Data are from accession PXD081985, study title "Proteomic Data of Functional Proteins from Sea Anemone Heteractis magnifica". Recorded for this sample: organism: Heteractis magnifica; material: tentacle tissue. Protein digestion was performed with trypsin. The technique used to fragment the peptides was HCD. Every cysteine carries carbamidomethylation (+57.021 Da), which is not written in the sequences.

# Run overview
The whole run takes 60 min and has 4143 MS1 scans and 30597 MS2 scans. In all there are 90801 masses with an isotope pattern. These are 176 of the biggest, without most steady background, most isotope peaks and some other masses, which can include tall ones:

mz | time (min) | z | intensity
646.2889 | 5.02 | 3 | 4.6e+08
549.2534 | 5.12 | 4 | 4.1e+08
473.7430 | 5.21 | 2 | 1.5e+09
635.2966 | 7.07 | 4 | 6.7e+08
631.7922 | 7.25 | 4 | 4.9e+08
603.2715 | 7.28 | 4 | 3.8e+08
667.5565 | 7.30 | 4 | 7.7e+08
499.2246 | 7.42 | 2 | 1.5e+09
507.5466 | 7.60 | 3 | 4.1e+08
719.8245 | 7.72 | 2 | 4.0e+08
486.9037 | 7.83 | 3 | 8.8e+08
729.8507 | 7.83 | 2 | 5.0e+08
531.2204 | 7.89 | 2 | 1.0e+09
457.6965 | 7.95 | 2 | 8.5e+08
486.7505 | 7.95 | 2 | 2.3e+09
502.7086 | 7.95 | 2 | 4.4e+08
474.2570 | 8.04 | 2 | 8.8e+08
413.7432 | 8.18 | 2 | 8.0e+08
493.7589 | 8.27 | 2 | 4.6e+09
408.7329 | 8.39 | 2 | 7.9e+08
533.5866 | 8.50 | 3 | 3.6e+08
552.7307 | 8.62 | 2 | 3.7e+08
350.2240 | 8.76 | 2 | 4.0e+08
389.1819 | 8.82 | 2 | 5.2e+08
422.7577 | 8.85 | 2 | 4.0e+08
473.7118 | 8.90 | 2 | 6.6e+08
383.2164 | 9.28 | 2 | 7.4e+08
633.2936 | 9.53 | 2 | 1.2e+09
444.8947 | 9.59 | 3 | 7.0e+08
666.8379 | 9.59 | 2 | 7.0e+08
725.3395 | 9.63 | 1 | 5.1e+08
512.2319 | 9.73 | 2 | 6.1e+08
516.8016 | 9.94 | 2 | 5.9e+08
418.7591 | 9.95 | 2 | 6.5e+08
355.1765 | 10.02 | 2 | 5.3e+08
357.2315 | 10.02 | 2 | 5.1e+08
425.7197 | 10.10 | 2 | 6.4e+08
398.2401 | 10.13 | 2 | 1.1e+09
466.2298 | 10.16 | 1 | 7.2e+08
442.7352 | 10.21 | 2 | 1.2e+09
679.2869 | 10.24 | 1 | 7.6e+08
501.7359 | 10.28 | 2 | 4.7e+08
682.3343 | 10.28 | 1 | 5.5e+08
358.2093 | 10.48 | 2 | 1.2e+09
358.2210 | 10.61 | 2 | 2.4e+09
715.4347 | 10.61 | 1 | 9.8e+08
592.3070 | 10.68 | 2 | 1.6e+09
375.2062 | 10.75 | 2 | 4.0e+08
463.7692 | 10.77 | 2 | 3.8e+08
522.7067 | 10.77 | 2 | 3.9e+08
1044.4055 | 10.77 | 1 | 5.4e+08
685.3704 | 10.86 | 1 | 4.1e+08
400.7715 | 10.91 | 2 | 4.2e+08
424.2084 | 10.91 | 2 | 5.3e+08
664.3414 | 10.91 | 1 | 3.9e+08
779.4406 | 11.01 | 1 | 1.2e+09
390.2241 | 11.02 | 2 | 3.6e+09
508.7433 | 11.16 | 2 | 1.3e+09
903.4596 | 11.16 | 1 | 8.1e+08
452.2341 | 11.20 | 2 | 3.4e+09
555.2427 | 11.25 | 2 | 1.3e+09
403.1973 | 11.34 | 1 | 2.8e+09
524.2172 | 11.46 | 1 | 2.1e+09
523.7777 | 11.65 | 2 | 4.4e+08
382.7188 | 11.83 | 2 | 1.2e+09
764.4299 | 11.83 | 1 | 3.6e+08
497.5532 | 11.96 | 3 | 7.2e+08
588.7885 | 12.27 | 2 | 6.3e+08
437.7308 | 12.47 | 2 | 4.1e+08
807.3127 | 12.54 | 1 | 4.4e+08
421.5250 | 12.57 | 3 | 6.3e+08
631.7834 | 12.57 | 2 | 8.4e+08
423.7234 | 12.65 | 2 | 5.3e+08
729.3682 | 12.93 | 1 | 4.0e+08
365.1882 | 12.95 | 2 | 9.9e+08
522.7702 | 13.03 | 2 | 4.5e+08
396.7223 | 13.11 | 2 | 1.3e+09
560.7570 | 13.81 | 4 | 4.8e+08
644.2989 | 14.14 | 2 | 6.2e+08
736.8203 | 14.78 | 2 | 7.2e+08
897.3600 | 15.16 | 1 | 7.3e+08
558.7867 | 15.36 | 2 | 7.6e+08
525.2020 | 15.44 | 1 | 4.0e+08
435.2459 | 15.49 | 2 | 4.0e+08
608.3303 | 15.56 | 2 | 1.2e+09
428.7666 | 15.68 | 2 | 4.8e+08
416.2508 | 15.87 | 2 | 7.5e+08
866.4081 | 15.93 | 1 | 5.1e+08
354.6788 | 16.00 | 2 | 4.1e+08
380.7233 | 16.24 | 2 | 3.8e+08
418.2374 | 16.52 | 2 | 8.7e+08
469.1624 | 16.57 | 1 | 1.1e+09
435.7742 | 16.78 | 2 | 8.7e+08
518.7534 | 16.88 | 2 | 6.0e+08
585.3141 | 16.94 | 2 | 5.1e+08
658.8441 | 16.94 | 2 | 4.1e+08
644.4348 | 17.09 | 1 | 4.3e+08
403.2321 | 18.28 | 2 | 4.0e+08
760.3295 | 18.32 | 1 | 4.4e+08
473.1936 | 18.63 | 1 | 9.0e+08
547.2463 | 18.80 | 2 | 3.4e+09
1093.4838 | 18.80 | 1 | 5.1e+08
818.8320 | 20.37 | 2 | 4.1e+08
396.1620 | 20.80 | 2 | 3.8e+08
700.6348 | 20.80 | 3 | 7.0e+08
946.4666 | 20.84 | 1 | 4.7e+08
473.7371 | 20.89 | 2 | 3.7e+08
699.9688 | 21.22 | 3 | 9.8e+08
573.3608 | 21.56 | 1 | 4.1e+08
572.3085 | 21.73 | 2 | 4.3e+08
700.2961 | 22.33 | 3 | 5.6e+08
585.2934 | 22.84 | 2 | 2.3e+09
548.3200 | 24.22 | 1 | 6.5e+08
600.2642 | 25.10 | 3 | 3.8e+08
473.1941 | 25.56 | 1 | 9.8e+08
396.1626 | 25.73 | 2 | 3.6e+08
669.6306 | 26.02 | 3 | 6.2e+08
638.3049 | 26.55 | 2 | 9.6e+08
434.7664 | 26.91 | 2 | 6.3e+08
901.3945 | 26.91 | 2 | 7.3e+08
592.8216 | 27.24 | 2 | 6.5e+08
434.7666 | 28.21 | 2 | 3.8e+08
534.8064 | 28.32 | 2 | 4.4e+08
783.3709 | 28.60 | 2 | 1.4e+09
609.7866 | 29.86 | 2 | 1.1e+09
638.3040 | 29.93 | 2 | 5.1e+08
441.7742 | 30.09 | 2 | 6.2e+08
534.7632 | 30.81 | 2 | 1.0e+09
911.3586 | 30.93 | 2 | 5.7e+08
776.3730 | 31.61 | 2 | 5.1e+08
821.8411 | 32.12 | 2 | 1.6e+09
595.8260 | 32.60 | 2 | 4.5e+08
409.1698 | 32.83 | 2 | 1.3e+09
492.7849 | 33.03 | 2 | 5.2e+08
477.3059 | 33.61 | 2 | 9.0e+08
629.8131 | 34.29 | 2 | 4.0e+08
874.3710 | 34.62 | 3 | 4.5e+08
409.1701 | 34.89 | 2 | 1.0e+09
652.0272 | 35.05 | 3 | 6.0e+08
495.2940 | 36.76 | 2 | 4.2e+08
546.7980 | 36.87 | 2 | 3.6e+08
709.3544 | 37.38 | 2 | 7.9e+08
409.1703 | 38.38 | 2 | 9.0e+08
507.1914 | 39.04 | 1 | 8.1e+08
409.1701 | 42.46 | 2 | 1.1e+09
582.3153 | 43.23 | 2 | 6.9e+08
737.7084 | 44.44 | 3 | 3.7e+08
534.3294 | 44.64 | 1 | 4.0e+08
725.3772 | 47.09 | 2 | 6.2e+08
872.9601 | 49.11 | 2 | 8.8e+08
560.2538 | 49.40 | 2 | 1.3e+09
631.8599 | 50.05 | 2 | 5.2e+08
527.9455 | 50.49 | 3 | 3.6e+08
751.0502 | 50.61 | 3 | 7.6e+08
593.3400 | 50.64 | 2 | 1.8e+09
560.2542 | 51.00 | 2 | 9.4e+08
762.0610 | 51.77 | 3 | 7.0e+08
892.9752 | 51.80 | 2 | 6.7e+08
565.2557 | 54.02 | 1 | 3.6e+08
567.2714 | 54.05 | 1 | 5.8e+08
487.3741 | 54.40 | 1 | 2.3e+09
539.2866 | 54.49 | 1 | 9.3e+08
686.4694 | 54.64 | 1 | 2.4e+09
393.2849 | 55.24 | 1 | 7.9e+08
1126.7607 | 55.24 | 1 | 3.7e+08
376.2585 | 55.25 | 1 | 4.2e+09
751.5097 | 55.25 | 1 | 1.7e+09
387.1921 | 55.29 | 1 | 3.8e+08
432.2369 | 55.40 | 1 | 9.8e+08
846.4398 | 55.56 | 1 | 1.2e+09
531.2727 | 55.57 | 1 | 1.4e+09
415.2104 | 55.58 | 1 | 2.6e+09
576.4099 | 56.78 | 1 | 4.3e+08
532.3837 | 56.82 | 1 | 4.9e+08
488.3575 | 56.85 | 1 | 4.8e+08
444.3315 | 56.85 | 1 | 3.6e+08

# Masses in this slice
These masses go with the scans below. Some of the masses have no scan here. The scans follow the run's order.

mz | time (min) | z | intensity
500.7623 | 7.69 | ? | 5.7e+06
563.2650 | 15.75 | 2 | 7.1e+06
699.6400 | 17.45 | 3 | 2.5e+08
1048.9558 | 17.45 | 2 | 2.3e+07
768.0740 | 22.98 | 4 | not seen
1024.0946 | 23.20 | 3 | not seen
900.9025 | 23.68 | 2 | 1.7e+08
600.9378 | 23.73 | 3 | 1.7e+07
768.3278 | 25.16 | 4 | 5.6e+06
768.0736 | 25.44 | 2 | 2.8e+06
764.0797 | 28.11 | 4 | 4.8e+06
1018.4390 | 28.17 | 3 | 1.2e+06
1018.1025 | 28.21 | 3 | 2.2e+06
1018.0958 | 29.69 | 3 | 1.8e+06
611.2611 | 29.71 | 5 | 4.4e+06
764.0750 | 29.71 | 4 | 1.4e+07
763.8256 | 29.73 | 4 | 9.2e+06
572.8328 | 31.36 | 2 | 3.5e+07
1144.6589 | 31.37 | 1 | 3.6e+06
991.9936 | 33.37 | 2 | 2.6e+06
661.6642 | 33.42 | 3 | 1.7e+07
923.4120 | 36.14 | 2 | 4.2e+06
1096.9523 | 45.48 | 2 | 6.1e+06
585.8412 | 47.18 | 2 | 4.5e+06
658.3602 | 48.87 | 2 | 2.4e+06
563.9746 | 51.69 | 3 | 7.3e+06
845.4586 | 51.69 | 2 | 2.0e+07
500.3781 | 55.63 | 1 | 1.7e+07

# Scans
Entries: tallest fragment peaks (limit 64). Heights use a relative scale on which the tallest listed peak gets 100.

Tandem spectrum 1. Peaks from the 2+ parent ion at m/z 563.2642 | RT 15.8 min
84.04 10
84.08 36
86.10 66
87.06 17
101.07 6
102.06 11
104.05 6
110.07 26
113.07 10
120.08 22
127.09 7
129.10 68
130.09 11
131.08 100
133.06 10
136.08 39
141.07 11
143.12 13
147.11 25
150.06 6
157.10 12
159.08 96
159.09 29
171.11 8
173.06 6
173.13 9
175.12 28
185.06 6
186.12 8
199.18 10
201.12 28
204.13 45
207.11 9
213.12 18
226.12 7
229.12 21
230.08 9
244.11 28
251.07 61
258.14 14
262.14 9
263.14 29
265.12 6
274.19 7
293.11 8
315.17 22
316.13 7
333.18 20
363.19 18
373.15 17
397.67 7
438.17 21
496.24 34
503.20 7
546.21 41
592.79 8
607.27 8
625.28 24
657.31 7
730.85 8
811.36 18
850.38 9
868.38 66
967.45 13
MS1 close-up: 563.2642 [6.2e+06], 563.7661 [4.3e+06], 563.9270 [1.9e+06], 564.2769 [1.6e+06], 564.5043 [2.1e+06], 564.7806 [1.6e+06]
Sequence: SAVGWEYEGK
Estimated confidence: 99%
Explained peaks:
y1 147.11
y2 204.13
y3 333.18
y4 496.24
y5 625.28
y6 811.36
y7 868.38
y8 967.45
b2 159.08
b3 258.14
b4 315.17
y1-H2O 129.10
y1-NH3 130.09
y2-H2O 186.12
y5-H2O 607.27
y6-NH3²⁺ 397.67
y7-H2O 850.38
b2-H2O 141.07
a2 131.08
int. AV-CO 143.12
int. VG 157.10
int. AV 171.11
int. GW 244.11
int. EY-CO 265.12
int. EY 293.11
int. WE 316.13
int. GWE 373.15
Imm-E-H2O 84.04
Imm-K-NH3 84.08
Imm-E 102.06
Imm-Y 136.08
Imm-W 159.09

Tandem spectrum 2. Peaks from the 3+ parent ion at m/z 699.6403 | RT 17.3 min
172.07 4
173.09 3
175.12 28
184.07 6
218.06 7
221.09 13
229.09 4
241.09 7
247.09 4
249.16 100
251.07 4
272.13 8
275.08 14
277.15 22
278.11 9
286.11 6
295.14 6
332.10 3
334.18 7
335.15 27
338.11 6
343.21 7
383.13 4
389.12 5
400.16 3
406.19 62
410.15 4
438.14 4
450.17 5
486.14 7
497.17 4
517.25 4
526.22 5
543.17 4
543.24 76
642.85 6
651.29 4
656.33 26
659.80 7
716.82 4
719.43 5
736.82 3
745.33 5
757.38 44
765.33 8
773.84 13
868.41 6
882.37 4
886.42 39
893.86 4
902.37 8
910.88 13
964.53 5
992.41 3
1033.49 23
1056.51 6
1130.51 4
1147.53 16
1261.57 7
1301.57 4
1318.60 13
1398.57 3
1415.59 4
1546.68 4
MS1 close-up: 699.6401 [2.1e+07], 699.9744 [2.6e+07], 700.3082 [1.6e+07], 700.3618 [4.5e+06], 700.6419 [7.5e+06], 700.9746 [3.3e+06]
Sequence: IYGGCGGNGNNFETLHACR
Estimated confidence: 99%
Explained peaks:
y1 175.12
y2 335.15
y3 406.19
y4 543.24
y4²⁺ 272.13
y5 656.33
y6 757.38
y7 886.42
y8 1033.49
y8²⁺ 517.25
y9 1147.53
y10 1261.57
y11 1318.60
y11²⁺ 659.80
y12²⁺ 716.82
y13²⁺ 745.33
y14 1546.68
y14²⁺ 773.84
y16²⁺ 882.37
y17²⁺ 910.88
y18²⁺ 992.41
b2 277.15
b3 334.18
y4-NH3 526.22
y7-H2O 868.41
y9-NH3 1130.51
y11-NH3 1301.57
y11-NH3²⁺ 651.29
y13-NH3²⁺ 736.82
y14-NH3²⁺ 765.33
y17-NH3²⁺ 902.37
a2 249.16
int. GN 172.07
int. GC 218.06
int. YG 221.09
int. NN 229.09
int. GGC 275.08
int. YGG 278.11
int. NGN 286.11
int. GGCG 332.10
int. NGNN 400.16
int. YGGC 438.14

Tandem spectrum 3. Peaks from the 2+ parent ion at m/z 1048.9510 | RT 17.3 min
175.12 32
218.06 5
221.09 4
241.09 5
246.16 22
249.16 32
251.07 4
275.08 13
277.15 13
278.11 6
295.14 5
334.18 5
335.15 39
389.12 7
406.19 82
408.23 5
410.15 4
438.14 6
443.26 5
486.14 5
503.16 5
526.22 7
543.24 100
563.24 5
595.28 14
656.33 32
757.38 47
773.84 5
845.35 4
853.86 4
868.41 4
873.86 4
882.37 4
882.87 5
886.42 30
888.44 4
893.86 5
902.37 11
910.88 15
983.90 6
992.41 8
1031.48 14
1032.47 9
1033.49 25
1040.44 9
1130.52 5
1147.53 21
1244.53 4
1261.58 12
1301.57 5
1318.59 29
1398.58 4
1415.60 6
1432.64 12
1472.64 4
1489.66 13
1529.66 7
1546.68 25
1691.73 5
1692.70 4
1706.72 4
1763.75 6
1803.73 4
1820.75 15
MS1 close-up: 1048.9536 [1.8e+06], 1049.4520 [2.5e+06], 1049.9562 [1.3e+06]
Same neutral mass as scan 2, in a different charge state and at about the same time. Recurring here: that scan's y9, y10, y11, y14, y14²⁺, y16²⁺, y17²⁺ and y18²⁺.
Sequence: IYGGCGGNGNNFETLHACR
Estimated confidence: 99%
Explained peaks:
y1 175.12
y2 335.15
y3 406.19
y4 543.24
y5 656.33
y6 757.38
y7 886.42
y8 1033.49
y9 1147.53
y10 1261.58
y11 1318.59
y12 1432.64
y13 1489.66
y14 1546.68
y14²⁺ 773.84
y15 1706.72
y15²⁺ 853.86
y16 1763.75
y16²⁺ 882.37
y17 1820.75
y17²⁺ 910.88
y18²⁺ 992.41
b2 277.15
b3 334.18
b16 1691.73
y4-NH3 526.22
y7-H2O 868.41
y11-NH3 1301.57
y13-NH3 1472.64
y14-NH3 1529.66
y15-NH3²⁺ 845.35
y16-NH3²⁺ 873.86
y17-NH3 1803.73
y17-NH3²⁺ 902.37
y18-NH3²⁺ 983.90
a2 249.16
precursor-NH3²⁺ 1040.44
int. GC 218.06
int. YG 221.09
int. GGC 275.08
int. YGG 278.11
int. YGGC 438.14
y16²⁺+i 882.87

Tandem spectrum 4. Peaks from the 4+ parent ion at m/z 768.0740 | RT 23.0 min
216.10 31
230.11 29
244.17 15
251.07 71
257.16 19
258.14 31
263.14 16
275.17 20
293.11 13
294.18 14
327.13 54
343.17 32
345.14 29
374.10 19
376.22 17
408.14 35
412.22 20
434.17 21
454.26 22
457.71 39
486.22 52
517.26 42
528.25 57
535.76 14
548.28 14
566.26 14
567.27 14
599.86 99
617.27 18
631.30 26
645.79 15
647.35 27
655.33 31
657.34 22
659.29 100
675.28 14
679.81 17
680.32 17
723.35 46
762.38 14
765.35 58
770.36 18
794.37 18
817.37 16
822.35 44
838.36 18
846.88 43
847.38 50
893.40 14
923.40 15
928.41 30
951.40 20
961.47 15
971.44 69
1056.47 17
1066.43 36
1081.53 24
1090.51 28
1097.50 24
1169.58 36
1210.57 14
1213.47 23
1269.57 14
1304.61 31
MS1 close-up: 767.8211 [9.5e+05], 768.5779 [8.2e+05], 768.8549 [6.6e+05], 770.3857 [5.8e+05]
Sequence: RADQGMYEDM[+15.9949]YYGNPYRGDN[+0.9840]GWHQK with an M+1 precursor
Estimated confidence: 90%
Explained peaks:
y2 275.17
y5 655.33
y6 770.36
y11²⁺ 679.81
y13²⁺ 765.35
y14²⁺ 846.88
y15²⁺ 928.41
b3 343.17
b5 528.25
b6 659.29
b7 822.35
b8 951.40
b9 1066.43
b10 1213.47
y2-H2O 257.16
y2-NH3 258.14
y14-NH3²⁺ 838.36
a6 631.30
a8 923.40
int. YED 408.14
y11²⁺+i 680.32
y14²⁺+i 847.38

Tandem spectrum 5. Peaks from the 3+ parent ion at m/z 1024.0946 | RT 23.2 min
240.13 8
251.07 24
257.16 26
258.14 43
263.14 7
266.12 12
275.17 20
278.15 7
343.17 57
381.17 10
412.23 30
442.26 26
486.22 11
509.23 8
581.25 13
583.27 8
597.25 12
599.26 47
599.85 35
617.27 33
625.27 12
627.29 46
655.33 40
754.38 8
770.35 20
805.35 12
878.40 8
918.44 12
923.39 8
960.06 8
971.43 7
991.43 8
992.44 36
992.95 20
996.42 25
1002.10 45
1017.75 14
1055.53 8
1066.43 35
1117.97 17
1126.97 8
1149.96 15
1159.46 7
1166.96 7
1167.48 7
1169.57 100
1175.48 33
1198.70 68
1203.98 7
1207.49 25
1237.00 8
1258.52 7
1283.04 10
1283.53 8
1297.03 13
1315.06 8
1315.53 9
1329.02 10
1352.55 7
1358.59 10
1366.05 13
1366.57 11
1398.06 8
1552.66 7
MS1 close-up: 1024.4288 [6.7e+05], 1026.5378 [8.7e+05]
Sequence: RADQGMYEDM[+15.9949]YYGNPYRGDN[+0.9840]GWHQK with an M+2 precursor
Estimated confidence: 85%
Could also be: something unlisted (15%)
Explained peaks:
y2 275.17
y3 412.23
y5 655.33
y6 770.35
b3 343.17
b9 1066.43
b19²⁺ 1149.96
b20²⁺ 1207.49
b22²⁺ 1329.02
y2-H2O 257.16
y2-NH3 258.14
precursor-NH3³⁺ 1017.75
int. GWH 381.17
int. GWHQ 509.23

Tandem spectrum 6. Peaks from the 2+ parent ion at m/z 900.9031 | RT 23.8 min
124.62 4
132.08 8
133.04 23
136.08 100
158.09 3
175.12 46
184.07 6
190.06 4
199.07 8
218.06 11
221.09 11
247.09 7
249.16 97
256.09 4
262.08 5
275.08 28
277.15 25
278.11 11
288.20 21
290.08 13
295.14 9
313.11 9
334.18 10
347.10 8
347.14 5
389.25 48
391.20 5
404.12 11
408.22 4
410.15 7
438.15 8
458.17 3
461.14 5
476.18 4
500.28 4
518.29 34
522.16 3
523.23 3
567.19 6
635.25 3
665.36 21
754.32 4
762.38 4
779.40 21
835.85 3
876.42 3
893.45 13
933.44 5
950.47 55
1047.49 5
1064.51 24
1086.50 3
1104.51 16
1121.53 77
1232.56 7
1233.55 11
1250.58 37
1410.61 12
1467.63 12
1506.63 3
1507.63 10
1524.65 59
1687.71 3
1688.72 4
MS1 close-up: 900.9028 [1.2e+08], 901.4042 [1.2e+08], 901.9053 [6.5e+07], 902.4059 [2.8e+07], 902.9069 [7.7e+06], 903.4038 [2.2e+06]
Sequence: IYGGCEGNGNNFETLR
Estimated confidence: 99%
Explained peaks:
y1 175.12
y2 288.20
y3 389.25
y4 518.29
y5 665.36
y6 779.40
y7 893.45
y8 950.47
y9 1064.51
y10 1121.53
y11 1250.58
y12 1410.61
y13 1467.63
y14 1524.65
y15 1687.71
b2 277.15
b3 334.18
b4 391.20
y1-NH3 158.09
y4-H2O 500.28
y6-NH3 762.38
y7-NH3 876.42
y8-NH3 933.44
y9-NH3 1047.49
y10-NH3 1104.51
y11-H2O 1232.56
y11-NH3 1233.55
y14-H2O 1506.63
y14-NH3 1507.63
y15-NH3²⁺ 835.85
a2 249.16
int. GC-CO 190.06
int. GC 218.06
int. YG 221.09
int. CE-CO 262.08
int. GGC 275.08
int. YGG 278.11
int. CE 290.08
int. GGCE 404.12
int. YGGC 438.15
int. CEGN 461.14
Imm-C(cam) 133.04
Imm-Y 136.08
y15+i 1688.72

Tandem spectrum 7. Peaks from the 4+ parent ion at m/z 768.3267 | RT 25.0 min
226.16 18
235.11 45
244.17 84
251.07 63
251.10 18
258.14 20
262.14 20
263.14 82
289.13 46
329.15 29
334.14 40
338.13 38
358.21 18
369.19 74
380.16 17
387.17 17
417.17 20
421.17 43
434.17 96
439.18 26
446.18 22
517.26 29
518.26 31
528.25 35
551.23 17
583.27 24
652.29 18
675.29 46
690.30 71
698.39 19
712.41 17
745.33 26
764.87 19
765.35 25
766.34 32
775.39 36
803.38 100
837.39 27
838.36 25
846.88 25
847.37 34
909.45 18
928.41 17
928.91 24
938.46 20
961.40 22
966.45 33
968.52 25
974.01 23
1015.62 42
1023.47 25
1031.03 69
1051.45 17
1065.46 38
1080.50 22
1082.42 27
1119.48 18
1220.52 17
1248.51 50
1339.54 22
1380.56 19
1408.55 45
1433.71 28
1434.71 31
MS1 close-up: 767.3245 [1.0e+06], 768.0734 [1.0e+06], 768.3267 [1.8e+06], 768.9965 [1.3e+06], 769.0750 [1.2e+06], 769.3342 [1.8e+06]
Sequence: RADQGM[+15.9949]YEDMYYGNPYRGDN[+0.9840]GWHQK with an M+2 precursor
Estimated confidence: 55%
Could also be: RADQGM[+15.9949]YEDMYYGN[+0.9840]PYRGDNGWHQK with an M+2 precursor (20%); RADQGM[+15.9949]YEDMYYGNPYRGDNGWHQ[+0.9840]K with an M+2 precursor (5%); something unlisted (20%)
Explained peaks for the leading candidate:
y13²⁺ 765.35
y14²⁺ 846.88
y15²⁺ 928.41
y17²⁺ 1051.45
b5 528.25
b6 675.29
b7 838.36
b9 1082.42
y2-NH3 258.14
y9-H2O 1080.50
y14²⁺+i 847.37
y15²⁺+i 928.91

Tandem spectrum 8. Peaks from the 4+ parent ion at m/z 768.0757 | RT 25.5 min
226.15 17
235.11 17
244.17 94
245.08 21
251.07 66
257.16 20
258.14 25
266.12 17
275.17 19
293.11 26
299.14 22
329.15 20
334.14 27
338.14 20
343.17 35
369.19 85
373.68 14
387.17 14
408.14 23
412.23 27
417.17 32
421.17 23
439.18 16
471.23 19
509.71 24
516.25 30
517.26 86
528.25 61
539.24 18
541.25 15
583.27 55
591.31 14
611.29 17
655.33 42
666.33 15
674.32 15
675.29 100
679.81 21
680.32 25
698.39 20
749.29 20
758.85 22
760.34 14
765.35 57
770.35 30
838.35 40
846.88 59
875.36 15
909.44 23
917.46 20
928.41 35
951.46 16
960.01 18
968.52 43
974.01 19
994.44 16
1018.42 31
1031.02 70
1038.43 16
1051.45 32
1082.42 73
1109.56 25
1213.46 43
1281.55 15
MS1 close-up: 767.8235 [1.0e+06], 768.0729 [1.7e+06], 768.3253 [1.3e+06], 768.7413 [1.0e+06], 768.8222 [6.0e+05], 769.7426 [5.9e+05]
Sequence: RADQGM[+15.9949]YEDMYYGNPYRGDN[+0.9840]GWHQK with an M+1 precursor
Estimated confidence: 90%
Explained peaks:
y2 275.17
y3 412.23
y5 655.33
y6 770.35
y11²⁺ 679.81
y13²⁺ 765.35
y14²⁺ 846.88
y15²⁺ 928.41
y17²⁺ 1051.45
b3 343.17
b4 471.23
b5 528.25
b6 675.29
b7 838.35
b9 1082.42
b10 1213.46
y2-H2O 257.16
y2-NH3 258.14
b6-CH4SO 611.29
b9-CH4SO 1018.42
int. YED 408.14
y11²⁺+i 680.32

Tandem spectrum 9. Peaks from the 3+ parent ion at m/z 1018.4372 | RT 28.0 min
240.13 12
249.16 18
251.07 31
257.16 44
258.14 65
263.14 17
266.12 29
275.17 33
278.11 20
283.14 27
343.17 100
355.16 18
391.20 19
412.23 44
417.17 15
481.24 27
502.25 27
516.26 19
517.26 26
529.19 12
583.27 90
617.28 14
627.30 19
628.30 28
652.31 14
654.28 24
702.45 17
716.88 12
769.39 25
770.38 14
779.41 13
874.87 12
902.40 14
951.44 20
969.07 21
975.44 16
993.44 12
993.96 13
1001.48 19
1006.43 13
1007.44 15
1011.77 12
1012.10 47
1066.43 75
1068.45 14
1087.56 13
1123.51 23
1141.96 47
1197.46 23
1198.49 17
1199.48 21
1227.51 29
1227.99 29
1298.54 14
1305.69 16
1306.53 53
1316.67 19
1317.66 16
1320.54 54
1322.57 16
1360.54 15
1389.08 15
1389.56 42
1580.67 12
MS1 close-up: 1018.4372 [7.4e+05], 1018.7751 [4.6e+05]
Sequence: RADQGMYEDMYYGNPYRGDNGWHQK with an M+2 precursor
Estimated confidence: 90%
Explained peaks:
y2 275.17
y3 412.23
y6 769.39
y16²⁺ 993.44
b3 343.17
b9 1066.43
b10 1197.46
b11 1360.54
b19²⁺ 1141.96
b21²⁺ 1227.51
b22²⁺ 1320.54
b23²⁺ 1389.08
y2-H2O 257.16
y2-NH3 258.14
precursor-H2O³⁺ 1011.77
precursor-NH3³⁺ 1012.10

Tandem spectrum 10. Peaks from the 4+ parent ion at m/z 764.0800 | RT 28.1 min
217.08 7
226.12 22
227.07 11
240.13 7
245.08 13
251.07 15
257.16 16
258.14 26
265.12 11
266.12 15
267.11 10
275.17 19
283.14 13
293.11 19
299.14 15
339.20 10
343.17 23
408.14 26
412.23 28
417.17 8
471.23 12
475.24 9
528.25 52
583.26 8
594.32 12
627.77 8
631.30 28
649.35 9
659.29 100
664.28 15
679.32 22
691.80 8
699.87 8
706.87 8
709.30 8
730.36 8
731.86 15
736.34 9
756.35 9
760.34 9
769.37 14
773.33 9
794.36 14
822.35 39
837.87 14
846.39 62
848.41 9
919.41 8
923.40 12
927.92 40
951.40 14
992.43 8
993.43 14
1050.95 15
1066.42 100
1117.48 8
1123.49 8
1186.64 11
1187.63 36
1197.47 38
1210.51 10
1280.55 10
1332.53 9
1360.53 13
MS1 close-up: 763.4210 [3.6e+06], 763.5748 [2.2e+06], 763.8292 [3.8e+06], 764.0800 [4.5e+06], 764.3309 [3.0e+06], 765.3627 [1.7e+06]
Sequence: RADQGMYEDMYYGNPYRGDNGWHQK with an M+2 precursor
Estimated confidence: 99%
Explained peaks:
y2 275.17
y3 412.23
y6 769.37
y11²⁺ 679.32
y12²⁺ 736.34
y14²⁺ 846.39
y15²⁺ 927.92
y16²⁺ 993.43
y17²⁺ 1050.95
b3 343.17
b4 471.23
b5 528.25
b6 659.29
b7 822.35
b8 951.40
b9 1066.42
b10 1197.47
b11 1360.53
y2-H2O 257.16
y2-NH3 258.14
y8-H2O 923.40
y13-NH3²⁺ 756.35
y14-NH3²⁺ 837.87
y15-NH3²⁺ 919.41
a6 631.30
a7 794.36
a11 1332.53
int. ED-CO 217.08
int. ED-H2O 227.07
int. ED 245.08
int. YE-CO 265.12
int. HQ 266.12
int. YE 293.11
int. YED 408.14

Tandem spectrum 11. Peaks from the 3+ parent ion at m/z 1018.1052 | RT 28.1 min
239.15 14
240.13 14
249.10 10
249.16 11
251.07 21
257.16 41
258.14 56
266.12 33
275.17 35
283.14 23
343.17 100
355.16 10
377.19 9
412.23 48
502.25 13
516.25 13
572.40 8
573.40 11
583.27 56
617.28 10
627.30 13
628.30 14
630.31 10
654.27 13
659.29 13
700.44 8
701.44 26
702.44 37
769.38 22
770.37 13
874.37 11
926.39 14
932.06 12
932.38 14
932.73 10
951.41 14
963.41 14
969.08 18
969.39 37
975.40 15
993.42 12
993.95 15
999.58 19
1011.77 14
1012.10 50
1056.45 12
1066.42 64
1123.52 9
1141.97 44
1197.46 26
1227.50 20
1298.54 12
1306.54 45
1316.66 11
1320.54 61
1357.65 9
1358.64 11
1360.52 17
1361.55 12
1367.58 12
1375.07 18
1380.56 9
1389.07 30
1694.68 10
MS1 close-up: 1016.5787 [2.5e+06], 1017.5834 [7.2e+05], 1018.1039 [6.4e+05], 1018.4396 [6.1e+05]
Sequence: RADQGMYEDMYYGNPYRGDNGWHQK with an M+1 precursor
Estimated confidence: 90%
Explained peaks:
y2 275.17
y3 412.23
y6 769.38
y11 1357.65
y16²⁺ 993.42
b3 343.17
b6 659.29
b8 951.41
b9 1066.42
b10 1197.46
b11 1360.52
b14 1694.68
b19²⁺ 1141.97
b21²⁺ 1227.50
b22²⁺ 1320.54
b23²⁺ 1389.07
y2-H2O 257.16
y2-NH3 258.14
b16-NH3²⁺ 969.39
b23-NH3²⁺ 1380.56
precursor-H2O³⁺ 1011.77
precursor-NH3³⁺ 1012.10
int. HQ 266.12
int. YRG 377.19

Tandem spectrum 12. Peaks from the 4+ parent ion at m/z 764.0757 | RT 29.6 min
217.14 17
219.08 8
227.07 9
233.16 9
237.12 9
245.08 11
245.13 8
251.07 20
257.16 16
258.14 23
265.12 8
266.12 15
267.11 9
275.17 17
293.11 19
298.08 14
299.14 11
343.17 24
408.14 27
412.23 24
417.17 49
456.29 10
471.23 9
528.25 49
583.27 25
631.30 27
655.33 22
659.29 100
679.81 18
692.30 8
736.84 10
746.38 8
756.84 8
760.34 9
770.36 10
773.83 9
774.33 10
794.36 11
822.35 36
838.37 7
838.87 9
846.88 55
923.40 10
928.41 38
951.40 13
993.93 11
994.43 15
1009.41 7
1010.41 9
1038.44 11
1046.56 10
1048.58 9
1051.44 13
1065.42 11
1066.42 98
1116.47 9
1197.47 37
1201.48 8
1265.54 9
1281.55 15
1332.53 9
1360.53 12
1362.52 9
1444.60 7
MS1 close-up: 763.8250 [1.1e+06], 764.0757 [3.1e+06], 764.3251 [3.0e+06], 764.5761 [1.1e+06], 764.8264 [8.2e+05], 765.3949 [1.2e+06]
Sequence: RADQGMYEDMYYGNPYRGDN[+0.9840]GWHQK with an M+1 precursor
Estimated confidence: 90%
Explained peaks:
y2 275.17
y3 412.23
y5 655.33
y6 770.36
y11²⁺ 679.81
y12²⁺ 736.84
y14²⁺ 846.88
y15²⁺ 928.41
y16²⁺ 993.93
y17²⁺ 1051.44
b3 343.17
b4 471.23
b5 528.25
b6 659.29
b7 822.35
b8 951.40
b9 1066.42
b10 1197.47
b11 1360.53
y2-H2O 257.16
y2-NH3 258.14
y13-NH3²⁺ 756.84
y14-NH3²⁺ 838.37
a7 794.36
a8 923.40
a11 1332.53
int. ED-H2O 227.07
int. ED 245.08
int. YE-CO 265.12
int. HQ 266.12
int. YE 293.11
int. YED 408.14
y14-NH3²⁺+i 838.87
y16²⁺+i 994.43

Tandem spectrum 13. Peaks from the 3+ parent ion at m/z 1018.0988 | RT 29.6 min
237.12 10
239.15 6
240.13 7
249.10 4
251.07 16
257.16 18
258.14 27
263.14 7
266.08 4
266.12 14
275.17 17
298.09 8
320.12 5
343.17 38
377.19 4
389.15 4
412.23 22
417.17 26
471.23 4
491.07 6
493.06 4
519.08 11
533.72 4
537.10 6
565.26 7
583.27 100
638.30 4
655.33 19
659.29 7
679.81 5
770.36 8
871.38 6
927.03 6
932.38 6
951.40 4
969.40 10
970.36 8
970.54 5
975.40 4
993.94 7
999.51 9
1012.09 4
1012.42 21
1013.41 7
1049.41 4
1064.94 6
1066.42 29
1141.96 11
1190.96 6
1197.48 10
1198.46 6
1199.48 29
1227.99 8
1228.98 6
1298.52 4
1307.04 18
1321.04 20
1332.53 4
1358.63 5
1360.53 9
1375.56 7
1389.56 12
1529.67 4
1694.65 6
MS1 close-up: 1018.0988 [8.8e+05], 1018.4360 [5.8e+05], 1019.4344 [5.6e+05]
Sequence: RADQGMYEDMYYGNPYRGDN[+0.9840]GWHQK
Estimated confidence: 99%
Explained peaks:
y2 275.17
y3 412.23
y5 655.33
y6 770.36
y11 1358.63
y11²⁺ 679.81
y13 1529.67
b3 343.17
b4 471.23
b6 659.29
b8 951.40
b9 1066.42
b9²⁺ 533.72
b10 1197.48
b11 1360.53
b14 1694.65
b19²⁺ 1141.96
b20²⁺ 1199.48
b21²⁺ 1227.99
b22²⁺ 1321.04
b23²⁺ 1389.56
y2-H2O 257.16
y2-NH3 258.14
y5-NH3 638.30
b20-NH3²⁺ 1190.96
a11 1332.53
precursor-H2O³⁺ 1012.09
precursor-NH3³⁺ 1012.42
int. HQ 266.12
int. YRG 377.19

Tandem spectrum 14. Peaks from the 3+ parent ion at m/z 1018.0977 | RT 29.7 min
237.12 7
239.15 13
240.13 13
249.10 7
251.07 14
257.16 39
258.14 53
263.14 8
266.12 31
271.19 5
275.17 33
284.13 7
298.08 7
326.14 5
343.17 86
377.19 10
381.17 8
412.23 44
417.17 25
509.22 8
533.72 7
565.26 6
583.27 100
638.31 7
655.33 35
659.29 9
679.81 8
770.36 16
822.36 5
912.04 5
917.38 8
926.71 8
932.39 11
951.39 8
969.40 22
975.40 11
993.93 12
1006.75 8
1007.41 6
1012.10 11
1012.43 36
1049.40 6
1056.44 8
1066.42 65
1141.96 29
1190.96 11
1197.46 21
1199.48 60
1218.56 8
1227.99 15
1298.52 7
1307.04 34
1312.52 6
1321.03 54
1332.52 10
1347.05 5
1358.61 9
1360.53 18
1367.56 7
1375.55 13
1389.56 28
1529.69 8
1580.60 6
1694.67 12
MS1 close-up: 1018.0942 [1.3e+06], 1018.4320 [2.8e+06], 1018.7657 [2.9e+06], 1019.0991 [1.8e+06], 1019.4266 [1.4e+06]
Same precursor as scan 13 and at about the same time. Recurring here: scan 13's b23²⁺, y2, y3, y5, y6, y11, y11²⁺ and y13.
Sequence: RADQGMYEDMYYGNPYRGDN[+0.9840]GWHQK
Estimated confidence: 99%
Explained peaks:
y2 275.17
y3 412.23
y5 655.33
y6 770.36
y11 1358.61
y11²⁺ 679.81
y13 1529.69
y16²⁺ 993.93
b3 343.17
b6 659.29
b7 822.36
b8 951.39
b9 1066.42
b9²⁺ 533.72
b10 1197.46
b11 1360.53
b13 1580.60
b14 1694.67
b19²⁺ 1141.96
b20²⁺ 1199.48
b21²⁺ 1227.99
b22²⁺ 1321.03
b23²⁺ 1389.56
y2-H2O 257.16
y2-NH3 258.14
y5-NH3 638.31
y22-NH3²⁺ 1347.05
b3-NH3 326.14
b9-NH3 1049.40
b20-NH3²⁺ 1190.96
b22-NH3²⁺ 1312.52
precursor-H2O³⁺ 1012.10
precursor-NH3³⁺ 1012.43
int. HQ 266.12
int. YRG 377.19
int. GWH 381.17
int. GWHQ 509.22

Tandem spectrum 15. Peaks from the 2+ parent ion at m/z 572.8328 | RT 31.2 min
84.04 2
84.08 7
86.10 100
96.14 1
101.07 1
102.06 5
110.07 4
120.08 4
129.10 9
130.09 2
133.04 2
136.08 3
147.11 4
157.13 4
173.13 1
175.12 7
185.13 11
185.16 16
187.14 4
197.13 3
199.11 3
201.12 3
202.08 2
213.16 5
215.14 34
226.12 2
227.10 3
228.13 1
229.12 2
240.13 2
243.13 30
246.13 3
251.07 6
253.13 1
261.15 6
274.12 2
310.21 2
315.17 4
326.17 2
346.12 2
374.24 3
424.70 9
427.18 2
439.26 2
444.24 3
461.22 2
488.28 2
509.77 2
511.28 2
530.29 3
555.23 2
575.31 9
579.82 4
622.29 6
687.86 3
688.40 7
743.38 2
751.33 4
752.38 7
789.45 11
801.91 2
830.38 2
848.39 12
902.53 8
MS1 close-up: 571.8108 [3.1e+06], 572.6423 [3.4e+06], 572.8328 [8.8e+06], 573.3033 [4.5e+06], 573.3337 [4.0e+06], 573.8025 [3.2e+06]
Sequence: LEITISNLNK
Estimated confidence: 99%
Explained peaks:
y1 147.11
y2 261.15
y3 374.24
y4 488.28
y5 575.31
y6 688.40
y7 789.45
y8 902.53
b2 243.13
y1-H2O 129.10
y1-NH3 130.09
b4-H2O 439.26
a2 215.14
int. IS-CO 173.13
int. IS 201.12
int. SN 202.08
int. NL 228.13
int. ISN 315.17
Imm-E-H2O 84.04
Imm-K-NH3 84.08
Imm-L/I 86.10
Imm-E 102.06

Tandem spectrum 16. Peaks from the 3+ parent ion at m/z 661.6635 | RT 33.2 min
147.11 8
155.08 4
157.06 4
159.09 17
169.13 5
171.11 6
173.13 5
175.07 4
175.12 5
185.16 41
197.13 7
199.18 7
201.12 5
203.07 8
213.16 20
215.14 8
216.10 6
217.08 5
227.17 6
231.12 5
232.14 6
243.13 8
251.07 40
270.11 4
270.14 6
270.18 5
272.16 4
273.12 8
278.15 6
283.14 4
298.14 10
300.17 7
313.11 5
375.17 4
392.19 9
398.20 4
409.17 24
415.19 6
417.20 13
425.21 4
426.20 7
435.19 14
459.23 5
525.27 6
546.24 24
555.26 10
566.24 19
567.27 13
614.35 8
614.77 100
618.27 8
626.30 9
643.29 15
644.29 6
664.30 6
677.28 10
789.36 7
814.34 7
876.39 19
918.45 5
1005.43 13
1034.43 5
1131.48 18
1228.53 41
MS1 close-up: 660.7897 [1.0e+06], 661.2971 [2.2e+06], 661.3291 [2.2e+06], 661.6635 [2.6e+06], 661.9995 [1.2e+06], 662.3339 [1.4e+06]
Sequence: VLGNTGIVPPGYHMPNCR with an M+1 precursor
Estimated confidence: 95%
Explained peaks:
y1 175.12
y4 546.24
y5 677.28
y6 814.34
y8 1034.43
y9 1131.48
y9²⁺ 566.24
y10 1228.53
y10²⁺ 614.77
y11²⁺ 664.30
b2 213.16
b3 270.18
b6-NH3 525.27
a2 185.16
int. PG 155.08
int. VP-CO 169.13
int. LG 171.11
int. VP 197.13
int. NT 216.10
int. GNT 273.12

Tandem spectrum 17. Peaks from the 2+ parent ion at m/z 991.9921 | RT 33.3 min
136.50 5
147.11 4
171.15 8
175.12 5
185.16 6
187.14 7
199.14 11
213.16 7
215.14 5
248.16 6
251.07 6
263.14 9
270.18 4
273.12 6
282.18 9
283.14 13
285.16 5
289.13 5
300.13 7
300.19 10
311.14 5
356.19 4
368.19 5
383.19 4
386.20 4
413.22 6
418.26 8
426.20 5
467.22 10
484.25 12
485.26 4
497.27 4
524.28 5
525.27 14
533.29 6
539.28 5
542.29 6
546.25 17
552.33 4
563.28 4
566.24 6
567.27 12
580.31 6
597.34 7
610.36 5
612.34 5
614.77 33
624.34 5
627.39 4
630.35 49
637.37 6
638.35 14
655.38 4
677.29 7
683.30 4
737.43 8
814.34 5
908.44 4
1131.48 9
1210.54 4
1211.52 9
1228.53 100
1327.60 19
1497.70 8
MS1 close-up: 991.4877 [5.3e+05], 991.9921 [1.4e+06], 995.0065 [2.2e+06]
Sequence: VLGNTGIVPPGYHMPNCR with an M+1 precursor
Estimated confidence: 99%
Explained peaks:
y1 175.12
y4 546.25
y5 677.29
y6 814.34
y9 1131.48
y9²⁺ 566.24
y10 1228.53
y10²⁺ 614.77
y11 1327.60
y13 1497.70
b2 213.16
b3 270.18
b6 542.29
b7 655.38
y10-NH3 1211.52
b6-H2O 524.28
b6-NH3 525.27
b7-H2O 637.37
b7-NH3 638.35
a2 185.16
int. GNT 273.12
int. LGN 285.16
int. LGNT 386.20
int. PPGYHM 683.30

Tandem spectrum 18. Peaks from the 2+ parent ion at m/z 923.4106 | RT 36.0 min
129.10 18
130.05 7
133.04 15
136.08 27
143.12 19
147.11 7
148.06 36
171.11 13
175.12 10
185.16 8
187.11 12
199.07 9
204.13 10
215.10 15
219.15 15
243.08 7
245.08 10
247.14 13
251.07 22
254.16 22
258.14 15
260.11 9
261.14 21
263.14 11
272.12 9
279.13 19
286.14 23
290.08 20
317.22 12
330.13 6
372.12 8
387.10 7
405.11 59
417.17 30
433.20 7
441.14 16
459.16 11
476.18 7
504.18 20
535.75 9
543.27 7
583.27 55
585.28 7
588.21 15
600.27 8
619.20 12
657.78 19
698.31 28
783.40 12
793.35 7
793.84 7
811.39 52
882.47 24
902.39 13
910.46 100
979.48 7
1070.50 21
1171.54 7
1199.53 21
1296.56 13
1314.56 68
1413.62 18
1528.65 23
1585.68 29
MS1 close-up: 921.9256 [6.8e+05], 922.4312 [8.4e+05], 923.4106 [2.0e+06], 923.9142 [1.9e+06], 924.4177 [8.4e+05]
Sequence: RPGEEEIVCEDVDGLE
Estimated confidence: 99%
Explained peaks:
y1 148.06
y2 261.14
y4 433.20
b2 254.16
b6 698.31
b7 811.39
b8 910.46
b9 1070.50
b9²⁺ 535.75
b10 1199.53
b10²⁺ 600.27
b11 1314.56
b11²⁺ 657.78
b12 1413.62
b13 1528.65
b14 1585.68
b14²⁺ 793.35
y1-H2O 130.05
b11-H2O 1296.56
a7 783.40
a8 882.47
a10 1171.54
int. GL-CO 143.12
int. GL 171.11
int. DV-CO 187.11
int. DV 215.10
int. ED 245.08
int. VC 260.11
int. VDG 272.12
int. DGL 286.14
int. CE 290.08
int. DVD 330.13
int. CED-H2O 387.10
int. CED 405.11
int. VCED 504.18
Imm-C(cam) 133.04

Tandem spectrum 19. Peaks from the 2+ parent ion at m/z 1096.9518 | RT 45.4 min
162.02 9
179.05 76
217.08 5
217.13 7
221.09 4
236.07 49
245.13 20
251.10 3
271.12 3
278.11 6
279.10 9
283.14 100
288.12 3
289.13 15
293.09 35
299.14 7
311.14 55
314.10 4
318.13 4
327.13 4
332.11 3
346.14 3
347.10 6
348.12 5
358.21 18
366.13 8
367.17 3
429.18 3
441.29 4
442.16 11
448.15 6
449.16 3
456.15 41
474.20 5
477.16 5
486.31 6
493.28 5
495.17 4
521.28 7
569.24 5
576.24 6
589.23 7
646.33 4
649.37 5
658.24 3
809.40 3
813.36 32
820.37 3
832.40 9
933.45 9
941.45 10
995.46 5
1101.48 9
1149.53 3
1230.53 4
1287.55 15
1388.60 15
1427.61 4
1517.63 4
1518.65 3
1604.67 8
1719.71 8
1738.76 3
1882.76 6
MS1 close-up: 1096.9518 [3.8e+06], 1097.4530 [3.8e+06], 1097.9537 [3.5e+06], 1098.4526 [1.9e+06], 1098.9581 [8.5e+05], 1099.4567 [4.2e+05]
Sequence: FYYDSETGECKPFIYGGC
Estimated confidence: 99%
Explained peaks:
y1 179.05
y2 236.07
y3 293.09
y4 456.15
y5 569.24
y7 813.36
y8 941.45
y9 1101.48
y10 1230.53
y11 1287.55
y12 1388.60
y13 1517.63
y14 1604.67
y15 1719.71
y16 1882.76
b2 311.14
b3 474.20
b4 589.23
a2 283.14
int. SE 217.08
int. PF-CO 217.13
int. YG 221.09
int. PF 245.13
int. YD-CO 251.10
int. YGG 278.11
int. YD 279.10
int. ETG 288.12
int. CK 289.13
int. YY-CO 299.14
int. DSE-H2O 314.10
int. SET 318.13
int. YY 327.13
int. DSE 332.11
int. GEC 347.10
int. YDS-H2O 348.12
int. PFI 358.21
int. YDS 366.13
int. YYD 442.16
int. TGEC 448.15
int. KPFI 486.31
int. YDSE 495.17
int. PFIY 521.28

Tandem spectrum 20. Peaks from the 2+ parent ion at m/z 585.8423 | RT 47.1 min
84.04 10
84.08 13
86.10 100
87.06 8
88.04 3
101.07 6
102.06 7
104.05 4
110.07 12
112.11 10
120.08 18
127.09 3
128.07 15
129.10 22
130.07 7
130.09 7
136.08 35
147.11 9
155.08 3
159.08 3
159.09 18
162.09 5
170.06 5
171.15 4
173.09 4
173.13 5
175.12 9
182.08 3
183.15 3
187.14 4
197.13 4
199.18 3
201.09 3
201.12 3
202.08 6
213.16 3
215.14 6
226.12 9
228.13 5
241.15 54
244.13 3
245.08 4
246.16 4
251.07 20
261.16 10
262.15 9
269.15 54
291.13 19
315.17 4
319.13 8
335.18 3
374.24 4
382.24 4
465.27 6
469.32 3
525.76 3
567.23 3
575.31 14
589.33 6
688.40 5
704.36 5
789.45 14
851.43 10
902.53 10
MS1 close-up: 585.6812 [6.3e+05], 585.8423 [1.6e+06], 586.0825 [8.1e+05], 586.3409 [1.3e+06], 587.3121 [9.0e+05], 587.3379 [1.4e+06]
Against scan 15, the neutral mass is about 26.02 Da heavier. Recurring here: that scan's y1, y2, y3, y5, y6, y7 and y8. Moved by the same mass: that scan's b2 to 269.15.
Sequence: [+26.0157]-LEITISNLNK
Estimated confidence: 85%
Could also be: something unlisted (15%)
Explained peaks:
y1 147.11
y2 261.16
y3 374.24
y5 575.31
y6 688.40
y7 789.45
y8 902.53
b2 269.15
b3 382.24
y1-H2O 129.10
y1-NH3 130.09
y2-NH3 244.13
b4-H2O 465.27
a1 112.11
a2 241.15
int. IS-CO 173.13
int. IT-CO 187.14
int. IT-H2O 197.13
int. IS 201.12
int. SN 202.08
int. IT 215.14
int. NL 228.13
int. ISN 315.17
Imm-E-H2O 84.04
Imm-K-NH3 84.08
Imm-L/I 86.10
Imm-N 87.06
Imm-E 102.06

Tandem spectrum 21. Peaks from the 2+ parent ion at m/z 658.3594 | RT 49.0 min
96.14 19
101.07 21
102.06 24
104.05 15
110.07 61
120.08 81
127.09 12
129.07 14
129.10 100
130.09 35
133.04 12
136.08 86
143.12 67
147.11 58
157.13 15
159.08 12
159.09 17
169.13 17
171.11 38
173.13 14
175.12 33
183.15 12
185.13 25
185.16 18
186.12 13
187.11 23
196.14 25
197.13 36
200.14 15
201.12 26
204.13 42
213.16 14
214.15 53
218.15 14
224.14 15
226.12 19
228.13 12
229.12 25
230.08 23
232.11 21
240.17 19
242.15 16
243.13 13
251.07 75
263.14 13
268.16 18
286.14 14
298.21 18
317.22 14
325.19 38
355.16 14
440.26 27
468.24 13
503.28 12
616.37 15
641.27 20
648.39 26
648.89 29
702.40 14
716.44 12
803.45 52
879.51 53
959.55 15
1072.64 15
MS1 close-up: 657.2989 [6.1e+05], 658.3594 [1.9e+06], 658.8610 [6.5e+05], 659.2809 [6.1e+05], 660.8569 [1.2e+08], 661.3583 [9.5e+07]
Sequence: GLDNITVEDLVK
Estimated confidence: 90%
Explained peaks:
y1 147.11
y6 702.40
y7 803.45
b2 171.11
b3 286.14
y1-H2O 129.10
y1-NH3 130.09
a2 143.12
Imm-E 102.06

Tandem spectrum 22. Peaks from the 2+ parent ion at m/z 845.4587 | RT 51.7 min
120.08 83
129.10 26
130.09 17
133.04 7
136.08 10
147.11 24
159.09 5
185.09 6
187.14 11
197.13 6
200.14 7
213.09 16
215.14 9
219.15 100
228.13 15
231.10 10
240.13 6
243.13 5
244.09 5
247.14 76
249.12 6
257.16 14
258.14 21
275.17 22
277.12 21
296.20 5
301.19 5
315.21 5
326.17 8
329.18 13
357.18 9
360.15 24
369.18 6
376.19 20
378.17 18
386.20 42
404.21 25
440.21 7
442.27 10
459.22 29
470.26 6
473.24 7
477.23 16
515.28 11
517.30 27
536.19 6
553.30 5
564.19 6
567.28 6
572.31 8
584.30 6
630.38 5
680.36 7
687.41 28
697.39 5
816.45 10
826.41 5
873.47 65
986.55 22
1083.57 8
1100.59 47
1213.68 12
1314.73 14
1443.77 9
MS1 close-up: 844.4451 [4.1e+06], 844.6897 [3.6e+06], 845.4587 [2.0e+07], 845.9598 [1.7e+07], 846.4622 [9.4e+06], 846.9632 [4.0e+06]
Sequence: VFETINLGEGLIEQK
Estimated confidence: 99%
Explained peaks:
y1 147.11
y2 275.17
y3 404.21
y4 517.30
y5 630.38
y6 687.41
y7 816.45
y8 873.47
y9 986.55
y10 1100.59
y11 1213.68
y12 1314.73
y13 1443.77
b2 247.14
b3 376.19
b4 477.23
y1-H2O 129.10
y1-NH3 130.09
y2-H2O 257.16
y2-NH3 258.14
y3-H2O 386.20
y10-NH3 1083.57
b4-H2O 459.22
b5-H2O 572.31
a2 219.15
int. TI-CO 187.14
int. TI-H2O 197.13
int. IN-CO 200.14
int. ET-H2O 213.09
int. TI 215.14
int. IN 228.13
int. ET 231.10
int. IE 243.13
int. GEG 244.09
int. FE-CO 249.12
int. FE 277.12
int. TIN 329.18
int. LGEG 357.18
int. FET-H2O 360.15
int. FET 378.17
int. TINL 442.27
Imm-F 120.08

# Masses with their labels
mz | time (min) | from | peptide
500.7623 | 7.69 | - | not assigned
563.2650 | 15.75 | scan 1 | SAVGWEYEGK
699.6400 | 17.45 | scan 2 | IYGGCGGNGNNFETLHACR
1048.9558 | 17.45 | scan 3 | IYGGCGGNGNNFETLHACR
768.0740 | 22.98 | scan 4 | RADQGMYEDM[+15.9949]YYGNPYRGDN[+0.9840]GWHQK with an M+1 precursor
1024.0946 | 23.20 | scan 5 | RADQGMYEDM[+15.9949]YYGNPYRGDN[+0.9840]GWHQK with an M+2 precursor
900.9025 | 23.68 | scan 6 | IYGGCEGNGNNFETLR
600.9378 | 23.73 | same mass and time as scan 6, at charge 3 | IYGGCEGNGNNFETLR
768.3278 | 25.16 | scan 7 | RADQGM[+15.9949]YEDMYYGNPYRGDN[+0.9840]GWHQK with an M+2 precursor (uncertain)
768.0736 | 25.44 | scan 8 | RADQGM[+15.9949]YEDMYYGNPYRGDN[+0.9840]GWHQK with an M+1 precursor
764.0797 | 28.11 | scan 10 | RADQGMYEDMYYGNPYRGDNGWHQK with an M+2 precursor
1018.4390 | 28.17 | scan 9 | RADQGMYEDMYYGNPYRGDNGWHQK with an M+2 precursor
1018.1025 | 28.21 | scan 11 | RADQGMYEDMYYGNPYRGDNGWHQK with an M+1 precursor
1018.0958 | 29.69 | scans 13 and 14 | RADQGMYEDMYYGNPYRGDN[+0.9840]GWHQK
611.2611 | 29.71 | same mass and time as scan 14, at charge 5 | RADQGMYEDMYYGNPYRGDN[+0.9840]GWHQK
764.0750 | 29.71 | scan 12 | RADQGMYEDMYYGNPYRGDN[+0.9840]GWHQK with an M+1 precursor
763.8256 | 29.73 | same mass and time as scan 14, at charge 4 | RADQGMYEDMYYGNPYRGDN[+0.9840]GWHQK
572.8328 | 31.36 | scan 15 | LEITISNLNK
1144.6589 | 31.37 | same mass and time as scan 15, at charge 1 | LEITISNLNK
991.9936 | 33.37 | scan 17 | VLGNTGIVPPGYHMPNCR with an M+1 precursor
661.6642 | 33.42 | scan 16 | VLGNTGIVPPGYHMPNCR with an M+1 precursor
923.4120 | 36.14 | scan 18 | RPGEEEIVCEDVDGLE
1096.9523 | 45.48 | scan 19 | FYYDSETGECKPFIYGGC
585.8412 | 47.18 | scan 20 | [+26.0157]-LEITISNLNK
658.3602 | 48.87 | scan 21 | GLDNITVEDLVK
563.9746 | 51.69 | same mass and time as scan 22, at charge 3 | VFETINLGEGLIEQK
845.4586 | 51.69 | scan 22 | VFETINLGEGLIEQK
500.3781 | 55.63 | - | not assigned